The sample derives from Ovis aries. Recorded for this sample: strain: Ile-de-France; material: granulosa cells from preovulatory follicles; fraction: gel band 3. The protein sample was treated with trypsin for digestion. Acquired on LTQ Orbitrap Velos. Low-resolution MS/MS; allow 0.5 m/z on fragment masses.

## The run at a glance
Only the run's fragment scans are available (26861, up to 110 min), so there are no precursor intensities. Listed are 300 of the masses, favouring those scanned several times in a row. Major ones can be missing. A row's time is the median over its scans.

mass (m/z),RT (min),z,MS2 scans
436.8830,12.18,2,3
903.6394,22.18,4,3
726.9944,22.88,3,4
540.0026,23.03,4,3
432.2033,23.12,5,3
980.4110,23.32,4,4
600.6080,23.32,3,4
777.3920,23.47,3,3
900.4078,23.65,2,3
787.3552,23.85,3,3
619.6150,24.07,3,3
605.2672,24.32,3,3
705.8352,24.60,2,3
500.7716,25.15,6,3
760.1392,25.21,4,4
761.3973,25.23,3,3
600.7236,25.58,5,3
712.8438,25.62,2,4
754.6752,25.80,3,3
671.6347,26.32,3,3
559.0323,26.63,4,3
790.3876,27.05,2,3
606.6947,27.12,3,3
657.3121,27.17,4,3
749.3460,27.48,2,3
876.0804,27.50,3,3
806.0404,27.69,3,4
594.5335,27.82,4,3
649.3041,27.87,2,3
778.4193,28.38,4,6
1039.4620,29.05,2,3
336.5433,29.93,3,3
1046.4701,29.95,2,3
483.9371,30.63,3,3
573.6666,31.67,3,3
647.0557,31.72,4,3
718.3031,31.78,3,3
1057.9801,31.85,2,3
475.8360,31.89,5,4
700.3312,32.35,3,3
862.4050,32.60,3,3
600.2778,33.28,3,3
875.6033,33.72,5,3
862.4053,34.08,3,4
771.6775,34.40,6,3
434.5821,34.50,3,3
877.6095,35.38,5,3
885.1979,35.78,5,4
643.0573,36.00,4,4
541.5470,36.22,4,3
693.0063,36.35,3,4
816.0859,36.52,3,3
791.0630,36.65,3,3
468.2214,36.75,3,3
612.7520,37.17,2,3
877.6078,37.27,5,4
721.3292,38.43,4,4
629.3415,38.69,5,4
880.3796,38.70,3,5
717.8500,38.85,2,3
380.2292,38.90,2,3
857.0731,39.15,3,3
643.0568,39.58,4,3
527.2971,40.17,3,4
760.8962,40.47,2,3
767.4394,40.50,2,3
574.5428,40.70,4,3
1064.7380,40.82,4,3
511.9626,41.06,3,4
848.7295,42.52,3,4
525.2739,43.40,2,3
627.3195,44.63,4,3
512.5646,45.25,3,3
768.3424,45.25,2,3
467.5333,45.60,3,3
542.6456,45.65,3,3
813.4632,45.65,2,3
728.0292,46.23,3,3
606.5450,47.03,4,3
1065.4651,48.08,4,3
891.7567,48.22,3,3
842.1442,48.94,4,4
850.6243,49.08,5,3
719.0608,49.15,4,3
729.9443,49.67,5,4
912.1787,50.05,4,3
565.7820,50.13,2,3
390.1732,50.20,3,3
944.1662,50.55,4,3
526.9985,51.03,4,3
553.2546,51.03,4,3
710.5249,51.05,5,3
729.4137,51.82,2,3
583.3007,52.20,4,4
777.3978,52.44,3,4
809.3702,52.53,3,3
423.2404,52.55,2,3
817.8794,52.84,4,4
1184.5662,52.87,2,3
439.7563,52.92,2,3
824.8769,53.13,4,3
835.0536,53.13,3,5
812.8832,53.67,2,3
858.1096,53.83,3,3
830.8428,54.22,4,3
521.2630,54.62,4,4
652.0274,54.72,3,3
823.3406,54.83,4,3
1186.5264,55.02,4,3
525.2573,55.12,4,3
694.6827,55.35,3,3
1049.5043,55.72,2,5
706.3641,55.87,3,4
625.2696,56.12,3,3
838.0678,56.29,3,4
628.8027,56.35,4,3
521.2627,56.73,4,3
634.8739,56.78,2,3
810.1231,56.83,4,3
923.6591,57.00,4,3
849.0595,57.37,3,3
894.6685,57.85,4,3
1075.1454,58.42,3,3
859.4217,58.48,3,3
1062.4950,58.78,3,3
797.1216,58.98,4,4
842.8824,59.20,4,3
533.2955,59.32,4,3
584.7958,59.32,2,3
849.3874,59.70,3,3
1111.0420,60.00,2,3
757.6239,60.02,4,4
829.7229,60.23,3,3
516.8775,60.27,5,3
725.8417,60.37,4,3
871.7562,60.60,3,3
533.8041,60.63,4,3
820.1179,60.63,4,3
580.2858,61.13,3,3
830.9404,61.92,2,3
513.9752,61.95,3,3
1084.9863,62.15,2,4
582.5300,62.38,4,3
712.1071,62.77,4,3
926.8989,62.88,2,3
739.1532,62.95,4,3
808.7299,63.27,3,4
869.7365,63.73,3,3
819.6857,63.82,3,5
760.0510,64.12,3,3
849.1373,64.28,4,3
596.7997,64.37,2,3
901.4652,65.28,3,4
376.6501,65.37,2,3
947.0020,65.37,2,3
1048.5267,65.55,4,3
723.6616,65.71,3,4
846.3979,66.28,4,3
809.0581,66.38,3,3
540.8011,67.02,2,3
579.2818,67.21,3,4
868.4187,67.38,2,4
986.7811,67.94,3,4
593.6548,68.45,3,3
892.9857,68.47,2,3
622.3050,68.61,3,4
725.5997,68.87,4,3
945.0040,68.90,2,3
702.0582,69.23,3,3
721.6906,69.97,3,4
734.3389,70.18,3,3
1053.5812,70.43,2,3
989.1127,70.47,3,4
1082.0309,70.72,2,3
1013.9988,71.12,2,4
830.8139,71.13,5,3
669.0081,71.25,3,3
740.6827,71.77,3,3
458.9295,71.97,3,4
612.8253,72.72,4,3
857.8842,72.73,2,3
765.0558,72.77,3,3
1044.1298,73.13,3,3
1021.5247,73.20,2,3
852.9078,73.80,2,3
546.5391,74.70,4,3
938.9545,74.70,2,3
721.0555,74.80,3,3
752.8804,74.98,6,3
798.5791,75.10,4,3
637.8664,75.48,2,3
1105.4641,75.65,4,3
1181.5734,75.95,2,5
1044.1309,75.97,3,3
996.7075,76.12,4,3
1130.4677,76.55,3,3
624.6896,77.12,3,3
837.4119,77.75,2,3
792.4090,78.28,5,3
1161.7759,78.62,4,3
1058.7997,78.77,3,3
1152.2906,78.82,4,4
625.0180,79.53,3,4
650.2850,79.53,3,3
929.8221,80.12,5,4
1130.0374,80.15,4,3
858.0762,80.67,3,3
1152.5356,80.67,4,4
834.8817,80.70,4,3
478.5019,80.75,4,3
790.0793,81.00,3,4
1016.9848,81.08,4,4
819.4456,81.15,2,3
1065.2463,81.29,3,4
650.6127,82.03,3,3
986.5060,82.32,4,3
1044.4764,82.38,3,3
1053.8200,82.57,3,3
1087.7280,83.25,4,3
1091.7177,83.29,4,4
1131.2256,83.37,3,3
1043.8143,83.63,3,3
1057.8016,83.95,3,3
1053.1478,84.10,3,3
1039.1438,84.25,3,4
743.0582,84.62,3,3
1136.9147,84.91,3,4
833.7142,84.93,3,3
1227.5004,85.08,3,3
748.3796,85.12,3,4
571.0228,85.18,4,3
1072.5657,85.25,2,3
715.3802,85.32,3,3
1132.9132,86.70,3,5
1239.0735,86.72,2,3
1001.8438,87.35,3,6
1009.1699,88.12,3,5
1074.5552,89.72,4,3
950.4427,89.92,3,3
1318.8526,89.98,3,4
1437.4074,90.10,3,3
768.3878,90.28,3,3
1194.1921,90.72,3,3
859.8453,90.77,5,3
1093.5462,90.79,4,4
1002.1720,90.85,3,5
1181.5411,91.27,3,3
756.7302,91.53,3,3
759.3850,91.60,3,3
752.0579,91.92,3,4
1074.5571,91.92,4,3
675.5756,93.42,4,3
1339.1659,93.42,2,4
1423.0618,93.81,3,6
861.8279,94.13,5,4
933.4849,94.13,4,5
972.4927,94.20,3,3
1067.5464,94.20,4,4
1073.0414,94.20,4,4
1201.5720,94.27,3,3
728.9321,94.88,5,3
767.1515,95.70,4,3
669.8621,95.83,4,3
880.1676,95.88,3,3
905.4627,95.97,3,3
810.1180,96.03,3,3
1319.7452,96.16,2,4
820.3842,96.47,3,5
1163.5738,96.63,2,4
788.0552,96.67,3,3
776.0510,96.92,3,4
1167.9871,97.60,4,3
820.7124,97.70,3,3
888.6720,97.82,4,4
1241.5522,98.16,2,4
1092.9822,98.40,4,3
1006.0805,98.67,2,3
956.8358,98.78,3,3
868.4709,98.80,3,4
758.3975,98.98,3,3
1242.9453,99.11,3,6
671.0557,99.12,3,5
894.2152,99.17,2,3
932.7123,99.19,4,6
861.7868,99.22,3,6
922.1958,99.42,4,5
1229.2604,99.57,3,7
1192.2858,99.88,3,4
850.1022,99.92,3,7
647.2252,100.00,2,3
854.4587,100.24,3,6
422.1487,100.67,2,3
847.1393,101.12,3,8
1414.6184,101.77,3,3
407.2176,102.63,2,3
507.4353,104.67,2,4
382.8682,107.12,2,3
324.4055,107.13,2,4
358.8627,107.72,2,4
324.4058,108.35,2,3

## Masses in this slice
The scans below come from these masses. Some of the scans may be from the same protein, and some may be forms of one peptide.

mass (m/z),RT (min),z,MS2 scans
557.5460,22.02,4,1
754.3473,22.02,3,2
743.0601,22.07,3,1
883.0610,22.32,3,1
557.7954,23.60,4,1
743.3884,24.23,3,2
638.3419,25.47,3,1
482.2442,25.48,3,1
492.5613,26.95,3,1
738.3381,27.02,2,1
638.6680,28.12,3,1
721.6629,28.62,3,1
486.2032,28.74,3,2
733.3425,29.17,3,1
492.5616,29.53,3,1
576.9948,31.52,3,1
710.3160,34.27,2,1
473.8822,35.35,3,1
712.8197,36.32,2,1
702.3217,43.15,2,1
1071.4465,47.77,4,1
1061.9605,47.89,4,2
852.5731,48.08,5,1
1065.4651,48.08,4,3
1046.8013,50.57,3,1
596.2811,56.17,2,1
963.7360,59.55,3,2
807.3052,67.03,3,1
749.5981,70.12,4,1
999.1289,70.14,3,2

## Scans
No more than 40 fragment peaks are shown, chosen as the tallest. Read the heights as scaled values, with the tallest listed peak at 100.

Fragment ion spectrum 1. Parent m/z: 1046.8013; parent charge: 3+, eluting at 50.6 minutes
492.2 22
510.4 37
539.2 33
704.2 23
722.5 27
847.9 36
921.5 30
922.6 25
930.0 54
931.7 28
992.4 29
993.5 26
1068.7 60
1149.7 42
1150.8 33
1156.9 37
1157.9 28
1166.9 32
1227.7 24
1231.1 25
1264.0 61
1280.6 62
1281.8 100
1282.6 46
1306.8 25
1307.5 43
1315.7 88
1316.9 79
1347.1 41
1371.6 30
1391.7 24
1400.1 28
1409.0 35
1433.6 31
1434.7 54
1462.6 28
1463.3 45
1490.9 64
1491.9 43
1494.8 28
Peptide call: NTGSSGSSSFRPDSSGHGGNIRPSSPDWGTF
Chance of being right: 90%
Source protein: Fibrinogen alpha chain (FGA, A0AC11E6W8)
Fragment matches:
y14	1490.9
b13	1280.6
b11	1068.7
y18^2 or b20-H2O^2	930.0
y14 isotope	1491.9
y10	1149.7
y26^2	1347.1
y4	510.4
y10 isotope	1150.8
y13 or y28^2	1433.6
y29^2	1462.6
y6	722.5
y9	993.5
y23^2	1231.1
y4-H2O	492.2

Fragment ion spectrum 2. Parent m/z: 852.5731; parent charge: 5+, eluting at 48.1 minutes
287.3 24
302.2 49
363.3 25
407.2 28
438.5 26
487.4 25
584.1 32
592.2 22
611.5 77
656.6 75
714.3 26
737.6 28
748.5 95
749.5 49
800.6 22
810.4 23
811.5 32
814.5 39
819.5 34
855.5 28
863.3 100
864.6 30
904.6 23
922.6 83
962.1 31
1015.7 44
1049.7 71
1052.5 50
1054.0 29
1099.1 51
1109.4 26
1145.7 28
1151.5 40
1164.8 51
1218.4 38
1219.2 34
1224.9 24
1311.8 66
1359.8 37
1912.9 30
Peptide call: TVTNAEGHTETTKEVVKSEDGSDC(pam)GDADFDWDHTFSTR
Chance of being right: 35%
Source protein: Fibrinogen alpha chain (FGA, A0AC11E6W8), if the peptide is right
Fragment matches:
y7	863.3
y6	748.5
y15^2	922.6
y5	611.5
y10^2	656.6
y8	1049.7
y10	1311.8
y9	1164.8
b3	302.2
y6 isotope	749.5
b22^2	1151.5
b18	1912.9
y19^2	1109.4
b5	487.4
y3	363.3
b17-H2O^2	904.6
b8	810.4

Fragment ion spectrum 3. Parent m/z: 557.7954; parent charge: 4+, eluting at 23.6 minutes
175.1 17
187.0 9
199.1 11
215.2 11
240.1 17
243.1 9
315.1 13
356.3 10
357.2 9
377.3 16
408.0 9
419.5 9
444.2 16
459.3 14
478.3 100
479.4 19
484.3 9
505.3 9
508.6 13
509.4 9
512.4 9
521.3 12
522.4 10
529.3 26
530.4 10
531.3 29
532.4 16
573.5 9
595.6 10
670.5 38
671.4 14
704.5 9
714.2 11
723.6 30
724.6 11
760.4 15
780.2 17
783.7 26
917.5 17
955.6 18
Peptide call: GEKELLIGN(deam)EKVSSGHATTTR
Chance of being right: 85%
Other contenders: GEKELLIGNEKVSSGHATTTR as its M+1 isotope - 5%
Source protein: Fibrinogen alpha chain (FGA, A0AC11E6W8)
Fragment matches (best match):
y4	478.3
b6	670.5
y14^2	723.6
y5-H2O	531.3
b7	783.7
a5	529.3
y4 isotope	479.4
b9	955.6
y9	917.5
y1	175.1
y15^2	780.2
b4	444.2
y3	377.3
b6 isotope	671.4
y9^2	459.3
b3	315.1
b2	187.0

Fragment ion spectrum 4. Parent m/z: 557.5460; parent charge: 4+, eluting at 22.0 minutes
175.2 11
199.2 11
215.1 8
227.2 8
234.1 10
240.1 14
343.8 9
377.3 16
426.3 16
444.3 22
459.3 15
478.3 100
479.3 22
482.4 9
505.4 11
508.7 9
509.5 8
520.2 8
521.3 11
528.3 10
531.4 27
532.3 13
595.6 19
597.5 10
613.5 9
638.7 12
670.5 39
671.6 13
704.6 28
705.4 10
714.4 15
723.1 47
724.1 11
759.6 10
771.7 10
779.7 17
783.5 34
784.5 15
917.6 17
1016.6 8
Compared with scan 3, the neutral mass is about 1.00 Da lighter. The peaks in common include scan 3's b6, b7, y1, y3, y4, y9, y9^2 and y14^2.
Peptide call: GEKELLIGNEKVSSGHATTTR
Chance of being right: 99%
Source protein: Fibrinogen alpha chain (FGA, A0AC11E6W8)
Fragment matches:
y4	478.3
y14^2	723.1
b6	670.5
b7	783.5
y5-H2O	531.4
b4	444.3
y4 isotope	479.3
y17^3	595.6
y9	917.6
y15^2	779.7
b4-H2O	426.3
y3	377.3
b7 isotope	784.5
y9^2	459.3
b6 isotope	671.6
y18^3	638.7
y1	175.2
b11-H2O^2	597.5
b15^2	771.7
y10^2 or b15-H2O^3	508.7
y6^2	343.8
y14^3	482.4
y10	1016.6
y15^3	520.2

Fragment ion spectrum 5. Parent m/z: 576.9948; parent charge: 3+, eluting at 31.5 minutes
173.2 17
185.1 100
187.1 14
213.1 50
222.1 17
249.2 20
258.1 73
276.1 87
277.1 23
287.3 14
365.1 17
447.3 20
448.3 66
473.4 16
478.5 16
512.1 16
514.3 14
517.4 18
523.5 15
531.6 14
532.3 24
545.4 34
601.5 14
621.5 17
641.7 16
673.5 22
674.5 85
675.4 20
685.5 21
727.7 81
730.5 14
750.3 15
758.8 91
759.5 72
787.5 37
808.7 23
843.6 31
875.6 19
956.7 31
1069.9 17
Peptide call: LVSAKGEKELLIGN(deam)EK
Chance of being right: 85%
Source protein: Fibrinogen alpha chain (FGA, A0AC11E6W8)
Fragment matches:
a2	185.1
y14^2	758.8
y2	276.1
y6	674.5
b14^2	727.7
y4	448.3
b2	213.1
y7	787.5
y15^2	808.7
b7	685.5
y6 isotope	675.4
b13^3	447.3
b12^2	641.7

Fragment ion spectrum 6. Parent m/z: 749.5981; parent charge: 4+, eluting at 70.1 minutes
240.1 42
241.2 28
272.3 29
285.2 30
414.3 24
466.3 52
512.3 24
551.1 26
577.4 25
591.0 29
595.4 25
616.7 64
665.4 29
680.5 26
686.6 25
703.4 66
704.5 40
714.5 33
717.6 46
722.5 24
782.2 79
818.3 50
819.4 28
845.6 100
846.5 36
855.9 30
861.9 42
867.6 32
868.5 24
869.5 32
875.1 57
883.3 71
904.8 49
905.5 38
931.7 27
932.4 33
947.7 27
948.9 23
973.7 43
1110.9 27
Peptide call: GNLEDFFHRN(deam)SDGFFTHKLHEFDGK
Chance of being right: 65%
Other contenders: GN(deam)LEDFFHRNSDGFFTHKLHEFDGK - 15%
Source protein: Fibrinogen alpha chain (FGA, A0AC11E6W8), if the peptide is right
Fragment matches (best match):
y7	845.6
y13^2	782.2
y15^2	883.3
b10^2	616.7
y4	466.3
y22^3	904.8
b12^2	717.6
y8	973.7
y21^3	861.9
y7 isotope	846.5
b3	285.2
y9	1110.9
b23^3 or y16-H2O^2	931.7
y5-H2O	577.4
y5	595.4
b5-NH3	512.3
b4	414.3

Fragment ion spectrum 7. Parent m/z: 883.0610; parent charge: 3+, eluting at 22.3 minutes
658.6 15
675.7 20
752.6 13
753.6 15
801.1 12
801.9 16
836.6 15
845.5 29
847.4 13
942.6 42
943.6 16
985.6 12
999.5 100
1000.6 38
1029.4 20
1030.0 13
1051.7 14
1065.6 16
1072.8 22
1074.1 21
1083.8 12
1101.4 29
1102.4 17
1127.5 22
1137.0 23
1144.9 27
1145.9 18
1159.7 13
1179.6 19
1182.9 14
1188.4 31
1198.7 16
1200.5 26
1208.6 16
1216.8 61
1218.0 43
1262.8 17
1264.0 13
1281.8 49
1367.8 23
Compared with scan 1, the neutral mass is about 491.22 Da lighter. Moved by the same mass, divided by the ion's charge: scan 1's y10 to 658.6 (y6 here), y14 to 999.5 (y10 here), y23^2 to 985.6 (y19^2 here), y26^2 to 1101.4 (y22^2 here), y29^2 to 1216.8 (y25^2 here).
Peptide call: NTGSSGSSSFRPDSSGHGGNIRPSSPD
Chance of being right: 99%
Source protein: Fibrinogen alpha chain (FGA, A0AC11E6W8)
Fragment matches:
y10	999.5
y25^2	1216.8
y9	942.6
y10 isotope	1000.6
y24^2	1188.4
y22^2	1101.4
y23^2	1144.9
y14 or b14	1367.8
y21^2	1072.8
y20^2	1029.4
y9 isotope	943.6
y7-H2O	753.6
y6	658.6
y19^2	985.6

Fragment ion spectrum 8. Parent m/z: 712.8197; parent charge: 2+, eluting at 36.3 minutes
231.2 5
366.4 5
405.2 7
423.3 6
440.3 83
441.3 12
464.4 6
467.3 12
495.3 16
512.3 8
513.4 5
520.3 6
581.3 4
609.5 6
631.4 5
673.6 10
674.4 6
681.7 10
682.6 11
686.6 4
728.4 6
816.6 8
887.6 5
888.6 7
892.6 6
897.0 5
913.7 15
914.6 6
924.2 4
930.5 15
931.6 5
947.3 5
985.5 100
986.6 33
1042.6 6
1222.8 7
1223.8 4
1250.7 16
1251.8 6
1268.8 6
Peptide call: MVLENFGGDGHAR with a sodium ion in place of a proton (+21.982 Da); the site is not settled
Chance of being right: 90%
Source protein: Fibrinogen alpha chain (FGA, A0AC11E6W8)
Fragment matches:
b9	985.5
y4	440.3
b9 isotope	986.6
b12	1250.7
b4	495.3
y9	930.5
y9-NH3	913.7
a4	467.3
y4 isotope	441.3
y8	816.6
b5	609.5
b10	1042.6
b12 isotope	1251.8
y4-NH3	423.3
a6	728.4
y9-NH3 isotope	914.6
b2	231.2
y3-NH3	366.4
y9 isotope	931.6

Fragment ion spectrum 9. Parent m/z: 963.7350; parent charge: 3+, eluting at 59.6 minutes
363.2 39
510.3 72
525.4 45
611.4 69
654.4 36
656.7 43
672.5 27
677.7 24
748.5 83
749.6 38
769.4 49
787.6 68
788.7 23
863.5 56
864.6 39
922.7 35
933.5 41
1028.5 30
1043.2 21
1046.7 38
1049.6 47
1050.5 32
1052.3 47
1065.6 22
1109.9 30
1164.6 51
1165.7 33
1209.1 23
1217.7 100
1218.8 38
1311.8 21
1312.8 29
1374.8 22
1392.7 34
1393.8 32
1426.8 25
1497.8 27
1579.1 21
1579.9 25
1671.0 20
Peptide call: EVVKSEDGSDC(pam)GDADFDWDHTFSTR
Chance of being right: 70%
Source protein: Fibrinogen alpha chain (FGA, A0AC11E6W8), if the peptide is right
Fragment matches:
y21^2	1217.7
y6	748.5
y4	510.3
y5	611.4
b7	787.6
y7	863.5
y9	1164.6
b7-H2O	769.4
y8	1049.6
y18^2	1052.3
b5-H2O or y8^2	525.4
y10^2	656.7
y7 isotope	864.6
y3	363.2
b10	1046.7
y15^2	922.7
b13	1392.7
y9 isotope	1165.7
y8 isotope	1050.5
b13 isotope	1393.8
b10-H2O	1028.5
y19^2	1109.9
b6	672.5
y12	1497.8
y11	1426.8
b7 isotope	788.7
y10	1311.8
y18-H2O^2	1043.2

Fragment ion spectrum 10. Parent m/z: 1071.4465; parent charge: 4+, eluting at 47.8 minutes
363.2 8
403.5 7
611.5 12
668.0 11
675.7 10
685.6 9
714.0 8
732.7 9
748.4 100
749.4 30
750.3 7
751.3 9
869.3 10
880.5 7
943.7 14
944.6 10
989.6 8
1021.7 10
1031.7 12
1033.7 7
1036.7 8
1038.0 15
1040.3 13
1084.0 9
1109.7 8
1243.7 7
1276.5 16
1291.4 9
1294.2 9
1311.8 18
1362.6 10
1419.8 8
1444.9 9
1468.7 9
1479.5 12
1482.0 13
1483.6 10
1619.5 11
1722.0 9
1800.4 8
Peptide call: no confident match

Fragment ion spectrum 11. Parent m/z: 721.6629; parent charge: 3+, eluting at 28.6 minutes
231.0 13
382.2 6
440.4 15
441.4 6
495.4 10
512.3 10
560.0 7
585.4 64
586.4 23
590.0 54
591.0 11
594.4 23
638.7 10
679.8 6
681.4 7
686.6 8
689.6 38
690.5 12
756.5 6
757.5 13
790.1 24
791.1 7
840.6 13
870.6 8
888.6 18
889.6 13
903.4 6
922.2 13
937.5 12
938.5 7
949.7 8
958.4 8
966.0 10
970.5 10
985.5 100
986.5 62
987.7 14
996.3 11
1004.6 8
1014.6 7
Peptide call: MVLENFGGDGHARGDSVSHR, carrying a sodium ion in place of a proton (+21.982 Da) at an undetermined site
Chance of being right: 40%
Source protein: Fibrinogen alpha chain (FGA, A0AC11E6W8), if the peptide is right
Fragment matches:
b9	985.5
y5	585.4
b9 isotope	986.5
y11^2	590.0
b15^2	790.1
y5 isotope	586.4
y7	757.5
b2	231.0
y3-NH3	382.2

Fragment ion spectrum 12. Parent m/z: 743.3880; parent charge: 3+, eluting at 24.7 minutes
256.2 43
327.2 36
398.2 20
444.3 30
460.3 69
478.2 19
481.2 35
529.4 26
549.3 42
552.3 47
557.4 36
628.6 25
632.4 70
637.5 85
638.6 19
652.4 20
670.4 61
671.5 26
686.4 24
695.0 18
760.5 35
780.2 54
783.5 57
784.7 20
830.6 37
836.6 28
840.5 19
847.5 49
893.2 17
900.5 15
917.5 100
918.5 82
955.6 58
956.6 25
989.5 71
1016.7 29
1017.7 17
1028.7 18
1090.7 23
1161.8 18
The same neutral mass as scan 3, in a different charge state. The peaks in common include scan 3's b4, b6, b7, b9, y9 and y15^2.
Peptide call: GEKELLIGN(deam)EKVSSGHATTTR
Chance of being right: 98%
Source protein: Fibrinogen alpha chain (FGA, A0AC11E6W8)
Fragment matches:
y9	917.5
y12^2	637.5
b6	670.4
b9	955.6
b7	783.5
y15^2	780.2
y5	549.3
y8	830.6
b5	557.4
b4	444.3
y16^2	836.6
a5	529.4
b6 isotope	671.5
y12-H2O^2	628.6
b9 isotope	956.6
y6	686.4
b7 isotope	784.7
b6-H2O	652.4
y4 or b9^2	478.2
b8 or b16^2	840.5
y13^2	695.0
y17^2	893.2
y9-NH3	900.5

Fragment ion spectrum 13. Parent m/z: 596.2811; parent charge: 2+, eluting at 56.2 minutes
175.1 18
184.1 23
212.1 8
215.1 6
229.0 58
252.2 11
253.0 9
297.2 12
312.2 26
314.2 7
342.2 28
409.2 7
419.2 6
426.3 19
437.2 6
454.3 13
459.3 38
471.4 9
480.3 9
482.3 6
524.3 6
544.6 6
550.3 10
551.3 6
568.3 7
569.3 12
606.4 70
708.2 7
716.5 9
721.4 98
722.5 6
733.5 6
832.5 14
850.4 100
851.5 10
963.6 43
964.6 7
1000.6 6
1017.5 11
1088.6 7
Peptide call: (cam)-GNLEDFFHR
Chance of being right: 60%
Source protein: Fibrinogen alpha chain (FGA, A0AC11E6W8), if the peptide is right
Fragment matches:
y6	850.4
y5	721.4
y4	606.4
b2	229.0
y7	963.6
y3	459.3
b3	342.2
y2	312.2
y1	175.1
y6-H2O	832.5
b4-NH3	454.3
b5-NH3	569.3
b8	1017.5
y6 isotope	851.5
b4	471.4
b2-NH3	212.1
b5-H2O	568.3
y7 isotope	964.6
a3	314.2
b6	733.5
y5 isotope	722.5
y7^2	482.3
b8-NH3	1000.6

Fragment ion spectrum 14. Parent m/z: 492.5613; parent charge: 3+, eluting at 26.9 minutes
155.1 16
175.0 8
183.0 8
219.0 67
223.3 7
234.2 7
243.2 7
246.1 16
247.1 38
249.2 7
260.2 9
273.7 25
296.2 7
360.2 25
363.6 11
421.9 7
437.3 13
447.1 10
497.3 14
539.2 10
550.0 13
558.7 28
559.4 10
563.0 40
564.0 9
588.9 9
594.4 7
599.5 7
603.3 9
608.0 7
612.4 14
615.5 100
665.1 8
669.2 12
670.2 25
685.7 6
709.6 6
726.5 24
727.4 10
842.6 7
Peptide call: M(ox)VLENFGGDGH(cam)AR
Chance of being right: 75%
Source protein: Fibrinogen alpha chain (FGA, A0AC11E6W8), if the peptide is right
Fragment matches:
y11^2	615.5
a2	219.0
b2	247.1
y10^2	558.7
b3	360.2
y7	726.5
y2	246.1
y4	497.3
y5	612.4
y8^2	437.3
y6	669.2
y7^2	363.6
y7 isotope	727.4
b5	603.3
y12^2	665.1
y1	175.0
y4^2	249.2
y5-H2O	594.4

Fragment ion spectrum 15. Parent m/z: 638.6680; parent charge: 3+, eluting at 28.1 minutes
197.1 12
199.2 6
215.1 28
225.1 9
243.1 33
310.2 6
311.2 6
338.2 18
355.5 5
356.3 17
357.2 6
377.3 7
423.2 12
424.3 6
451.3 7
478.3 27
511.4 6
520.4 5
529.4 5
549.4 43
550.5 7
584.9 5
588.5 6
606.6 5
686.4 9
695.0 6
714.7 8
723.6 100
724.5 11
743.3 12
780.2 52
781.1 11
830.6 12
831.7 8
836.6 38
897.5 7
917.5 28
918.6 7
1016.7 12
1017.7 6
Relative to scan 12, this peptide measures about 314.16 Da lighter. Shared peaks include that scan's y5, y6, y8, y9, y13^2, y15^2 and y16^2. Shifted by that mass: scan 12's b5 to 243.1 (b2 here), b6 to 356.3 (b3 here).
Peptide call: ELLIGN(deam)EKVSSGHATTTR
Chance of being right: 85%
Source protein: Fibrinogen alpha chain (FGA, A0AC11E6W8)
Fragment matches:
y14^2	723.6
y15^2	780.2
y5	549.4
y16^2	836.6
b2	243.1
y9	917.5
a2	215.1
y4	478.3
b3-H2O	338.2
b3	356.3
y7	743.3
y8	830.6
y10	1016.7
y6	686.4
y8 isotope	831.7
y5 isotope	550.5
y3	377.3
y9 isotope	918.6
y13^2	695.0
y10 isotope	1017.7
y15^3	520.4

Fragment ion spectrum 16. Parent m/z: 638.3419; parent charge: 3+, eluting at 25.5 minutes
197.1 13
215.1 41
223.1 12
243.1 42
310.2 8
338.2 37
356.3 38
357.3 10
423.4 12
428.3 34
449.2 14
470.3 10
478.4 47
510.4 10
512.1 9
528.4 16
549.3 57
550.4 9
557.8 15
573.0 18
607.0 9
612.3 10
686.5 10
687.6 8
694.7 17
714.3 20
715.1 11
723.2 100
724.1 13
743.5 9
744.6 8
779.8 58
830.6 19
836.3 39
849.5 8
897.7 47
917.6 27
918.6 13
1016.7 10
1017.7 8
Compared with scan 15, the neutral mass is about 0.98 Da lighter. The peaks in common include scan 15's y7, y8, y9, y10, y13^2, y14^2, y15^2 and y16^2.
Peptide call: ELLIGNEKVSSGHATTTR
Chance of being right: 99%
Source protein: Fibrinogen alpha chain (FGA, A0AC11E6W8)
Fragment matches:
y14^2	723.2
y15^2	779.8
y5	549.3
y4	478.4
b8	897.7
b2	243.1
a2	215.1
y16^2	836.3
b3	356.3
b3-H2O	338.2
y9	917.6
y8	830.6
y11^2	573.0
y13^2	694.7
y16^3	557.8
b8^2	449.2
y9 isotope	918.6
b3 isotope	357.3
y6	686.5
y10	1016.7
y7	743.5
y5 isotope	550.4

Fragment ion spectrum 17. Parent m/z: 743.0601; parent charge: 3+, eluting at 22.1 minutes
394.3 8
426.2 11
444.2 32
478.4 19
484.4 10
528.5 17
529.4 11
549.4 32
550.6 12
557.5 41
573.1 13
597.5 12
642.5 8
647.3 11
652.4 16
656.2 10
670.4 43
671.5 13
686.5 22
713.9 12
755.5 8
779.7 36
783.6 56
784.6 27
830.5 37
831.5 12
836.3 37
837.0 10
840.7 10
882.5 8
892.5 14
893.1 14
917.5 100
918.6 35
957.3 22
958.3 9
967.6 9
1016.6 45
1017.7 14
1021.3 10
The same neutral mass as scan 4, in a different charge state and at about the same time. Recurring here: that scan's b4, b6, b7, y4, y9, y10 and y15^2.
Peptide call: GEKELLIGNEKVSSGHATTTR
Chance of being right: 99%
Source protein: Fibrinogen alpha chain (FGA, A0AC11E6W8)
Fragment matches:
y9	917.5
b7	783.6
y10	1016.6
b6	670.4
b5	557.5
y16^2	836.3
y8	830.5
y15^2	779.7
y9 isotope	918.6
b4	444.2
y5	549.4
b7 isotope	784.6
y18^2	957.3
y6	686.5
y4	478.4
b6-H2O	652.4
y10 isotope	1017.7
y17^2	892.5
y11^2	573.1
b6 isotope	671.5
y8 isotope	831.5
b11-H2O^2	597.5
b4-H2O	426.2
y19^2	1021.3
b12^2	656.2
b19-H2O^2	967.6
a7	755.5
a6	642.5

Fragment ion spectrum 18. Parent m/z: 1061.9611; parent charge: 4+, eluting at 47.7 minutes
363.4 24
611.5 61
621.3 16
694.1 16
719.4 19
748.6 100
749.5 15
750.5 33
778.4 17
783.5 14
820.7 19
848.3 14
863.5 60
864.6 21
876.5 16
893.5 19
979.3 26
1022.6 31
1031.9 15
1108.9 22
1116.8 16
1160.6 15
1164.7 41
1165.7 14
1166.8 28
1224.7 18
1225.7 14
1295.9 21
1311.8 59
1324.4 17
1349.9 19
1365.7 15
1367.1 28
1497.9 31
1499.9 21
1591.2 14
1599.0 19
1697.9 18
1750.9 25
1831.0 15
Peptide call: TVTNAEGHTETTKEVVKSEDGSDC(cam)GDADFDWDHTFSTR
Chance of being right: 90%
Source protein: Fibrinogen alpha chain (FGA, A0AC11E6W8)
Fragment matches:
y6	748.6
y5	611.5
y7	863.5
y10	1311.8
y9	1164.7
b14^2	750.5
y12	1497.9
b32^3 or y20^2	1166.8
y3	363.4
b14	1499.9
y7 isotope	864.6
b15 or b30^2	1599.0
b12-H2O	1224.7
b16	1697.9
y6 isotope	749.5
y9 isotope	1165.7

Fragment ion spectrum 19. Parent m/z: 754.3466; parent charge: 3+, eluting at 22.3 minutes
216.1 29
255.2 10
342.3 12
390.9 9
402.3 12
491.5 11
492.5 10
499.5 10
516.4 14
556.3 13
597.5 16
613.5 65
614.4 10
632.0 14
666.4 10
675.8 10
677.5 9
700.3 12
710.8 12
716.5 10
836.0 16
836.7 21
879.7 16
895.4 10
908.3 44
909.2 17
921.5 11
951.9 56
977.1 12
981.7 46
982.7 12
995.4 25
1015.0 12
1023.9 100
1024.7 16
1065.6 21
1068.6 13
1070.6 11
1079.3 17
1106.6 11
Against scan 7, this peptide measures about 386.14 Da lighter. Shifted by that mass, divided by the ion's charge: scan 7's y9 to 556.3 (y5 here), y10 to 613.5 (y6 here), y20^2 to 836.0 (y16^2 here), y21^2 to 879.7 (y17^2 here), y22^2 to 908.3 (y18^2 here).
Peptide call: NTGSSGSSSFRPDSSGHGGNIRP
Chance of being right: 99%
Source protein: Fibrinogen alpha chain (FGA, A0AC11E6W8)
Fragment matches:
y21^2	1023.9
y6	613.5
y19^2	951.9
y10	981.7
y18^2	908.3
b2	216.1
b21^2 or y20^2	995.4
y12^2	597.5
y16^2	836.0
y17^2	879.7
b13-H2O^2	632.0
y5	556.3
b11	1068.6
b4-H2O	342.3
y10 isotope	982.7
y10^2	491.5
b10-NH3	895.4
b3-H2O or y2-NH3	255.2
y6 isotope	614.4
y4	499.5

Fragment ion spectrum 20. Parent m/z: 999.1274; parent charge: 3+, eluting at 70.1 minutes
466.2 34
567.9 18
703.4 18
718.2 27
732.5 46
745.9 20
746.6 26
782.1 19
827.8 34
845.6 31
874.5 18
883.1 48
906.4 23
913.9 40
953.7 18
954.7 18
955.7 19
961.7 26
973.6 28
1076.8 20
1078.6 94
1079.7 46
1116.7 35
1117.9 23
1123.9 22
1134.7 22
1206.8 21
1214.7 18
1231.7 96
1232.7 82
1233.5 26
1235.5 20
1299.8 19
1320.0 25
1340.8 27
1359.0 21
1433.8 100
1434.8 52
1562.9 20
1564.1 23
Peptide call: GN(deam)LEDFFHRNSDGFFTHKLHEFDGK
Chance of being right: 65%
Other contenders: GNLEDFFHRN(deam)SDGFFTHKLHEFDGK - 15%
Source protein: Fibrinogen alpha chain (FGA, A0AC11E6W8)
Fragment matches (best match):
b12	1433.8
b10	1231.7
b10 isotope	1232.7
b12 isotope	1434.8
y15^2	883.1
y6	732.5
y4	466.2
y7	845.6
y8	973.6
y11-H2O	1340.8
b8	961.7
y13 isotope	1564.1
b19-H2O^2	1123.9
y11	1359.0
b13^2	745.9
y13	1562.9
y13^2	782.1
y8-H2O	955.7
b10-NH3	1214.7

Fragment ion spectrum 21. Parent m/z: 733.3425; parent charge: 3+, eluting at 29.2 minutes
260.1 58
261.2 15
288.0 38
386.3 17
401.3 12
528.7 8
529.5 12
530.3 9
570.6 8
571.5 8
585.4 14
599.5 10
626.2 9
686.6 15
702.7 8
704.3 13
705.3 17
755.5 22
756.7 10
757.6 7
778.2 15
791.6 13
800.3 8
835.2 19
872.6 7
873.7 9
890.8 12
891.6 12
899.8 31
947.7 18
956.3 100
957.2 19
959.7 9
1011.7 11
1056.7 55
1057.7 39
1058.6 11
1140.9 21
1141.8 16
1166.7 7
Peptide call: (cam)-MVLENFGGDGHARGDSVSHR
Chance of being right: 30%
Other contenders: M(cam)VLENFGGDGHARGDSVSHR - 10%
Source protein: Fibrinogen alpha chain (FGA, A0AC11E6W8), if the peptide is right
Fragment matches (best match):
y18^2	956.3
a2	260.1
b2	288.0
y17^2	899.8
y16^2	835.2
y15^2	778.2
y5	585.4
b6	791.6
y14^2	704.3
b3	401.3

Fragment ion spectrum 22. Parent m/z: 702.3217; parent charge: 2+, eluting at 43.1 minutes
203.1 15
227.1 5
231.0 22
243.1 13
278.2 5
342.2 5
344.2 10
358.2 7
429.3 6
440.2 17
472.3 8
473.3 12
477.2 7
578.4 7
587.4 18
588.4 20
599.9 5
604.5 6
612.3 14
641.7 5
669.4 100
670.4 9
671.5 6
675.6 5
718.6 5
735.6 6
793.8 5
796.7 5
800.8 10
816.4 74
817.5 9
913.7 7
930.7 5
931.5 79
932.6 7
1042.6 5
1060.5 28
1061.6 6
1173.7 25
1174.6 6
Compared with scan 8, this peptide measures about 21.00 Da lighter. The peaks in common include scan 8's b2, y4 and y8. Shifted by that mass: scan 8's b5 to 588.4.
Peptide call: MVLEN(deam)FGGDGHAR
Chance of being right: 99%
Source protein: Fibrinogen alpha chain (FGA, A0AC11E6W8)
Fragment matches:
y7	669.4
y9	931.5
y8	816.4
y10	1060.5
y11	1173.7
b2	231.0
b5	588.4
y11^2	587.4
y4	440.2
a2	203.1
y6	612.3
b4	473.3
b3	344.2
y8 isotope	817.5
y7 isotope	670.4
y9 isotope	932.6
y11-H2O^2	578.4
y11 isotope	1174.6
b6	735.6
y10 isotope	1061.6
y10-H2O	1042.6

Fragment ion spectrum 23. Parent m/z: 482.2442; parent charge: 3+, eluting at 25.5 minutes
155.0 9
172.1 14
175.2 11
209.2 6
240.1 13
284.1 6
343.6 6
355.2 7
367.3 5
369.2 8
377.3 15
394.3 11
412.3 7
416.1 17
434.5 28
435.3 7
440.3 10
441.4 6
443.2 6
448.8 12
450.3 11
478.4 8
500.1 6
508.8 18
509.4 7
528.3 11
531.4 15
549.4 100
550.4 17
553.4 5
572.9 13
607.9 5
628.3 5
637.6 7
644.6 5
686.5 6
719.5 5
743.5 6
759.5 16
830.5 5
Relative to scan 16, this peptide measures about 468.29 Da lighter. Shared peaks include that scan's y4, y5, y6, y7, y8 and y11^2.
Peptide call: GNEKVSSGHATTTR
Chance of being right: 99%
Source protein: Fibrinogen alpha chain (FGA, A0AC11E6W8)
Fragment matches:
y5	549.4
y10^2	508.8
y5 isotope	550.4
y8^2	416.1
b8	759.5
y3	377.3
y5-H2O	531.4
b2	172.1
y11^2	572.9
b9^2	448.8
b5	528.3
y1	175.2
y9-H2O^2	450.3
b2-NH3	155.0
y4	478.4
b4-NH3	412.3
y12^2	637.6
b3-NH3	284.1
y7	743.5
y6	686.5
y8	830.5
y12-H2O^2	628.3

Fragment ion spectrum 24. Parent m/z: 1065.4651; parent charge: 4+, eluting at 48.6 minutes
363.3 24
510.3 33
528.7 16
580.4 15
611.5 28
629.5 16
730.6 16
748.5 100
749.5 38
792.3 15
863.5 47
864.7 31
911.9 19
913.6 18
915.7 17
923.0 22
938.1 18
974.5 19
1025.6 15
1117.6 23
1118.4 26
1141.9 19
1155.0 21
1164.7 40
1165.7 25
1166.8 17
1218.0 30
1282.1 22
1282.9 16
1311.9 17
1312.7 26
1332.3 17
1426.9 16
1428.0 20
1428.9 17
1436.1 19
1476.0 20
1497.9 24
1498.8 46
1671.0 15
Peptide call: TVTNAEGHTETTKEVVKSEDGSDC(pam)GDADFDWDHTFSTR
Chance of being right: 30%
Source protein: Fibrinogen alpha chain (FGA, A0AC11E6W8), if the peptide is right
Fragment matches:
y6	748.5
y7	863.5
y9	1164.7
y6 isotope	749.5
y4	510.3
y7 isotope	864.7
y5	611.5
y9 isotope	1165.7
y3	363.3
y12	1497.9
b17^2	913.6
y10	1311.9
y11	1426.9
y6-H2O	730.6

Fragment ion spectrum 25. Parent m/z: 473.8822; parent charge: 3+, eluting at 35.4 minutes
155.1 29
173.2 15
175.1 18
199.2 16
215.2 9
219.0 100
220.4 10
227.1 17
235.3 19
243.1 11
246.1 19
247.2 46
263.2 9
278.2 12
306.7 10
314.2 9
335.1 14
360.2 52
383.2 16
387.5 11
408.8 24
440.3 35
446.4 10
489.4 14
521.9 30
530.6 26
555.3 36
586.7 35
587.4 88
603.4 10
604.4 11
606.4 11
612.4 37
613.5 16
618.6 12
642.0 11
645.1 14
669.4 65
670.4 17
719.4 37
Against scan 22, this peptide measures about 16.00 Da heavier. Shared peaks include that scan's y4, y6, y7 and y11^2. Moved by the same mass: that scan's b2 to 247.2, b3 to 360.2, b4 to 489.4, b5 to 604.4.
Peptide call: M(ox)VLEN(deam)FGGDGHAR
Chance of being right: 95%
Source protein: Fibrinogen alpha chain (FGA, A0AC11E6W8)
Fragment matches:
a2	219.0
y11^2	587.4
y7	669.4
b3	360.2
b2	247.2
y6	612.4
y5	555.3
y4	440.3
y10^2	530.6
y8^2	408.8
y2	246.1
y1	175.1
y7 isotope	670.4
y6 isotope	613.5
y3	383.2
b4	489.4
y7^2	335.1
y5^2	278.2
b5	604.4
y6^2	306.7

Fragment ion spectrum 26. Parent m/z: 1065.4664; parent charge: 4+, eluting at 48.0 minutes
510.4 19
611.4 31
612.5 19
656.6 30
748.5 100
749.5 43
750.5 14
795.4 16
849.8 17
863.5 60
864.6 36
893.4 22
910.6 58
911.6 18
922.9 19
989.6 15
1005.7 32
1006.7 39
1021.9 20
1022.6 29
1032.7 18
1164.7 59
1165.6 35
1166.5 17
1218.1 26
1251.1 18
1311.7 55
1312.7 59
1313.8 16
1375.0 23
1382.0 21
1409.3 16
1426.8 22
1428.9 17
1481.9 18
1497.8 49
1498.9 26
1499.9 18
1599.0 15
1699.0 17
Peptide call: TVTNAEGHTETTKEVVKSEDGSDC(pam)GDADFDWDHTFSTR
Chance of being right: 30%
Source protein: Fibrinogen alpha chain (FGA, A0AC11E6W8), if the peptide is right
Fragment matches:
y6	748.5
y7	863.5
y9	1164.7
y10	1311.7
y12	1497.8
y6 isotope	749.5
y26^3	1006.7
y7 isotope	864.6
y9 isotope	1165.6
y5	611.4
y10^2	656.6
b10-H2O	1022.6
y12 isotope	1498.9
y11	1426.8
b9-H2O	893.4
b26^2	1382.0
b19^2	1021.9
y4	510.4
b29^3 or y8-NH3	1032.7
b31^2	1699.0
b16^2	849.8
b15	1599.0

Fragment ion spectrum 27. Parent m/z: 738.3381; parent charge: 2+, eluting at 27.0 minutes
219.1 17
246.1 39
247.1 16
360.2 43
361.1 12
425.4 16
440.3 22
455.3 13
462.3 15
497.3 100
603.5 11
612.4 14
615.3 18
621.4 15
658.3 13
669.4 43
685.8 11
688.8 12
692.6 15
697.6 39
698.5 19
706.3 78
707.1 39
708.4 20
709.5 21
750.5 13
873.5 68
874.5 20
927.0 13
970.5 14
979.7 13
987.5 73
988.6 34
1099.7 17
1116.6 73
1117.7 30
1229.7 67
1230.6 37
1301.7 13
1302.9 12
Compared with scan 25, the neutral mass is about 56.04 Da heavier. The peaks in common include that scan's b3 and y2. Shifted by that mass, divided by the ion's charge: scan 25's y11^2 to 615.3.
Peptide call: M(ox)VLENFGGDGH(cam)AR
Chance of being right: 85%
Source protein: Fibrinogen alpha chain (FGA, A0AC11E6W8)
Fragment matches:
y4	497.3
y10	1116.6
y9	987.5
y8	873.5
y11	1229.7
y6	669.4
b3	360.2
y2	246.1
y9 isotope	988.6
y10 isotope	1117.7
y3	440.3
y8 isotope	874.5
y7-H2O	708.4
y11^2	615.3
a2	219.1
y9-NH3	970.5
y5	612.4
b12	1301.7
b6	750.5
b12 isotope	1302.9
b3 isotope	361.1
b5	603.5

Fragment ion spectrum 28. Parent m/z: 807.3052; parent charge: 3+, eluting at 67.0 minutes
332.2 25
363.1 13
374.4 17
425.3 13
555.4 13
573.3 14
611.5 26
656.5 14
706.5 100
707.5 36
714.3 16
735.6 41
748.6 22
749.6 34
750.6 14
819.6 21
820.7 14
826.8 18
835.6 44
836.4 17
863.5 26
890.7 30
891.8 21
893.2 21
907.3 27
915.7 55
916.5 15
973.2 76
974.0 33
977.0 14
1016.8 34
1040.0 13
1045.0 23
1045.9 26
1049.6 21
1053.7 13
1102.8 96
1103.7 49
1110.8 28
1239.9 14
Relative to scan 18, the neutral mass is about 1824.92 Da lighter. Shared peaks include scan 18's y5, y6 and y7.
Peptide call: SEDGSDC(cam)GDADFDWDHTFSTR
Chance of being right: 99%
Source protein: Fibrinogen alpha chain (FGA, A0AC11E6W8)
Fragment matches:
y19^2	1102.8
y16^2	973.2
y15^2	915.7
y14^2	835.6
y19^3	735.6
y12^2	749.6
y17^2	1016.8
y7	863.5
y5	611.5
b3	332.2
y18^2	1045.0
y6	748.6
y8	1049.6
b6-H2O	573.3
y10^2	656.5
b11^2	555.4

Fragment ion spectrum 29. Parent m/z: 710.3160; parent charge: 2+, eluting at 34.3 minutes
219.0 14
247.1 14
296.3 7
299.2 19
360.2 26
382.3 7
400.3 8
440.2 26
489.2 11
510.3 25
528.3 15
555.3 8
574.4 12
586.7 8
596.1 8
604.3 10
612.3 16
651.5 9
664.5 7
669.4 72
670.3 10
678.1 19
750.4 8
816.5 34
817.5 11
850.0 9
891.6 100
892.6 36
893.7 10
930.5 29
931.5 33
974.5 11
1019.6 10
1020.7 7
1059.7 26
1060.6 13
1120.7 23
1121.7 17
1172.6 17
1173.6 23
Same neutral mass as scan 25, at another charge. The peaks in common include that scan's b2, b3, b4, b5, y4, y5, y6 and y7.
Peptide call: M(ox)VLEN(deam)FGGDGHAR
Chance of being right: 85%
Other contenders: M(ox)VLENFGGDGHAR as its M+1 isotope - 10%
Source protein: Fibrinogen alpha chain (FGA, A0AC11E6W8)
Fragment matches (best match):
y7	669.4
y8	816.5
y9	931.5
y4	440.2
b3	360.2
y11	1173.6
y6	612.3
b2	247.1
b4	489.2
y8 isotope	817.5
y7 isotope	670.3
b5	604.3
y5	555.3

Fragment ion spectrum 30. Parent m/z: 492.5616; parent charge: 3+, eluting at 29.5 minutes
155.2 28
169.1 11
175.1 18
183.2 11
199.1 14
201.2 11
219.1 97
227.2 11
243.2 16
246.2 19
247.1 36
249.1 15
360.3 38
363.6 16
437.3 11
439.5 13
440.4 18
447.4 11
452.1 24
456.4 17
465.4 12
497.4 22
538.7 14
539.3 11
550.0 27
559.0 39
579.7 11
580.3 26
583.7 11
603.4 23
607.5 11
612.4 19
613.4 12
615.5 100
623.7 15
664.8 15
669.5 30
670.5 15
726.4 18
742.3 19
The same neutral mass as scan 27, in a different charge state, but 3 min later. The peaks in common include that scan's b3, b5, y2, y3, y4, y5, y6 and y11^2.
Peptide call: M(ox)VLENFGGDGH(cam)AR
Chance of being right: 85%
Source protein: Fibrinogen alpha chain (FGA, A0AC11E6W8)
Fragment matches:
y11^2	615.5
a2	219.1
y10^2	559.0
b3	360.3
b2	247.1
y6	669.5
b5	603.4
y4	497.4
y2	246.2
y5	612.4
y3	440.4
y1	175.1
y7	726.4
y6 isotope	670.5
y8^2	437.3

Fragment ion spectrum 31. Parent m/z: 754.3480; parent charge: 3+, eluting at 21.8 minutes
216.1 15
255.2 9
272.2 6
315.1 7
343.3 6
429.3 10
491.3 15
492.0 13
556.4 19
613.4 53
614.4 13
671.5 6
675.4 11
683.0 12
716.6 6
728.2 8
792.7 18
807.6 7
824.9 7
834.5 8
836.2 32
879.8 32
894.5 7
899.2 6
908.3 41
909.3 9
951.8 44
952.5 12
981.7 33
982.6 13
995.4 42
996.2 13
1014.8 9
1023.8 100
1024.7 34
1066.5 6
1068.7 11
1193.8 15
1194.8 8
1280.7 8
Same precursor as scan 19. Shared peaks include scan 19's y6, y10, y10^2, y16^2, y17^2, y18^2, y19^2 and y21^2.
Peptide call: NTGSSGSSSFRPDSSGHGGNIRP
Chance of being right: 99%
Source protein: Fibrinogen alpha chain (FGA, A0AC11E6W8)
Fragment matches:
y21^2	1023.8
y6	613.4
y19^2	951.8
y20^2 or b21^2	995.4
y18^2	908.3
y10	981.7
y16^2	836.2
y17^2	879.8
y5	556.4
y15^2	792.7
y10^2	491.3
y12	1193.8
b2	216.1
y6 isotope	614.4
y10 isotope	982.6
y21^3	683.0
y13^2 or b14-H2O^2	675.4
b11	1068.7
b5-H2O	429.3
y21-H2O^2	1014.8
b3-H2O or y2-NH3	255.2
y12 isotope	1194.8
b15^2	728.2
b13	1280.7
b17^2	824.9
y8	807.6
y18-H2O^2	899.2
b4-NH3	343.3
y2	272.2
y22^3	716.6

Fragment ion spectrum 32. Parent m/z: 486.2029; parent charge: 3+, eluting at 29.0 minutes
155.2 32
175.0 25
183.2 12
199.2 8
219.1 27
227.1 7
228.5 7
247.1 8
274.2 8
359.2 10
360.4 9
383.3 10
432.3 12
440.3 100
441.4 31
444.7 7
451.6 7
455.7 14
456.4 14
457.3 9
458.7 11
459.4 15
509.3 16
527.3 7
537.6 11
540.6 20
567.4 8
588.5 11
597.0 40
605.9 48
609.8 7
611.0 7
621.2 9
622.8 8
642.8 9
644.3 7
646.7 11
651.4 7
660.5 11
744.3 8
Relative to scan 30, this peptide measures about 19.08 Da lighter. Recurring here: that scan's b2 and y1. Shifted by that mass, divided by the ion's charge: scan 30's y11^2 to 605.9.
Peptide call: M(ox)VLENFGGDGHAR plus a calcium ion in place of two protons (+37.947 Da), site not determined
Chance of being right: 90%
Source protein: Fibrinogen alpha chain (FGA, A0AC11E6W8)
Fragment matches:
y4	440.3
y11^2	605.9
y11-H2O^2 or b11-H2O^2	597.0
y4 isotope	441.4
a2	219.1
y1	175.0
b9^2 or b4-H2O	509.3
b10^2	537.6
y3	383.3
b2	247.1
b8^2	451.6
y7-H2O	651.4
b4	527.3

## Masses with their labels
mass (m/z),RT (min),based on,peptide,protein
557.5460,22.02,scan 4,GEKELLIGNEKVSSGHATTTR,FGA
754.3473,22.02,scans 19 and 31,NTGSSGSSSFRPDSSGHGGNIRP,FGA
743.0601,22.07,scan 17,GEKELLIGNEKVSSGHATTTR,FGA
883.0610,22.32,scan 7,NTGSSGSSSFRPDSSGHGGNIRPSSPD,FGA
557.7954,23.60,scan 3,GEKELLIGN(deam)EKVSSGHATTTR,FGA
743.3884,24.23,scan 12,GEKELLIGN(deam)EKVSSGHATTTR,FGA
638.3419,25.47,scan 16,ELLIGNEKVSSGHATTTR,FGA
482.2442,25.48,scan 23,GNEKVSSGHATTTR,FGA
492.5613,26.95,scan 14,M(ox)VLENFGGDGH(cam)AR (uncertain),"FGA, if the peptide is right"
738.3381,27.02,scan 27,M(ox)VLENFGGDGH(cam)AR,FGA
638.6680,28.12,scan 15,ELLIGN(deam)EKVSSGHATTTR,FGA
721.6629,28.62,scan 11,MVLENFGGDGHARGDSVSHR with a sodium ion in place of a proton (+21.982 Da) (unlocalised) (only a guess),"FGA, if the peptide is right"
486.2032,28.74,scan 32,"M(ox)VLENFGGDGHAR plus a calcium ion in place of two protons (+37.947 Da), site not determined",FGA
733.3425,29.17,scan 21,(cam)-MVLENFGGDGHARGDSVSHR (only a guess),"FGA, if the peptide is right"
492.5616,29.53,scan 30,M(ox)VLENFGGDGH(cam)AR,FGA
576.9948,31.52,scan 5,LVSAKGEKELLIGN(deam)EK,FGA
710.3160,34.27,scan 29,M(ox)VLEN(deam)FGGDGHAR,FGA
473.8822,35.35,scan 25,M(ox)VLEN(deam)FGGDGHAR,FGA
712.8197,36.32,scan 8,MVLENFGGDGHAR with a sodium ion in place of a proton (+21.982 Da); the site is not settled,FGA
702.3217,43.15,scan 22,MVLEN(deam)FGGDGHAR,FGA
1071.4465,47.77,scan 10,unknown,-
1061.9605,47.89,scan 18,TVTNAEGHTETTKEVVKSEDGSDC(cam)GDADFDWDHTFSTR,FGA
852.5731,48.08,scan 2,TVTNAEGHTETTKEVVKSEDGSDC(pam)GDADFDWDHTFSTR (only a guess),"FGA, if the peptide is right"
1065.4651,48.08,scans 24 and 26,TVTNAEGHTETTKEVVKSEDGSDC(pam)GDADFDWDHTFSTR (only a guess),"FGA, if the peptide is right"
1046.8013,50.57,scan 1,NTGSSGSSSFRPDSSGHGGNIRPSSPDWGTF,FGA
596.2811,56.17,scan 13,(cam)-GNLEDFFHR (uncertain),"FGA, if the peptide is right"
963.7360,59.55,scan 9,EVVKSEDGSDC(pam)GDADFDWDHTFSTR (uncertain),"FGA, if the peptide is right"
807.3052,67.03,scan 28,SEDGSDC(cam)GDADFDWDHTFSTR,FGA
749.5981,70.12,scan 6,GNLEDFFHRN(deam)SDGFFTHKLHEFDGK (uncertain),"FGA, if the peptide is right"
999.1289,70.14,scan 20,GN(deam)LEDFFHRNSDGFFTHKLHEFDGK (site uncertain),FGA

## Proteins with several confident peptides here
- Scans 1, 3, 4, 5, 7, 8, 12, 15, 16, 17, 18, 19, 20, 22, 23, 25, 27, 28, 29, 30, 31 and 32: 11 peptides of Fibrinogen alpha chain (FGA, A0AC11E6W8). These scans cover residues 288-300, 405-435, 454-479 and 489-551 of its 864 residues. Scans 2, 6, 9, 11, 13, 14, 21, 24 and 26 may belong here too.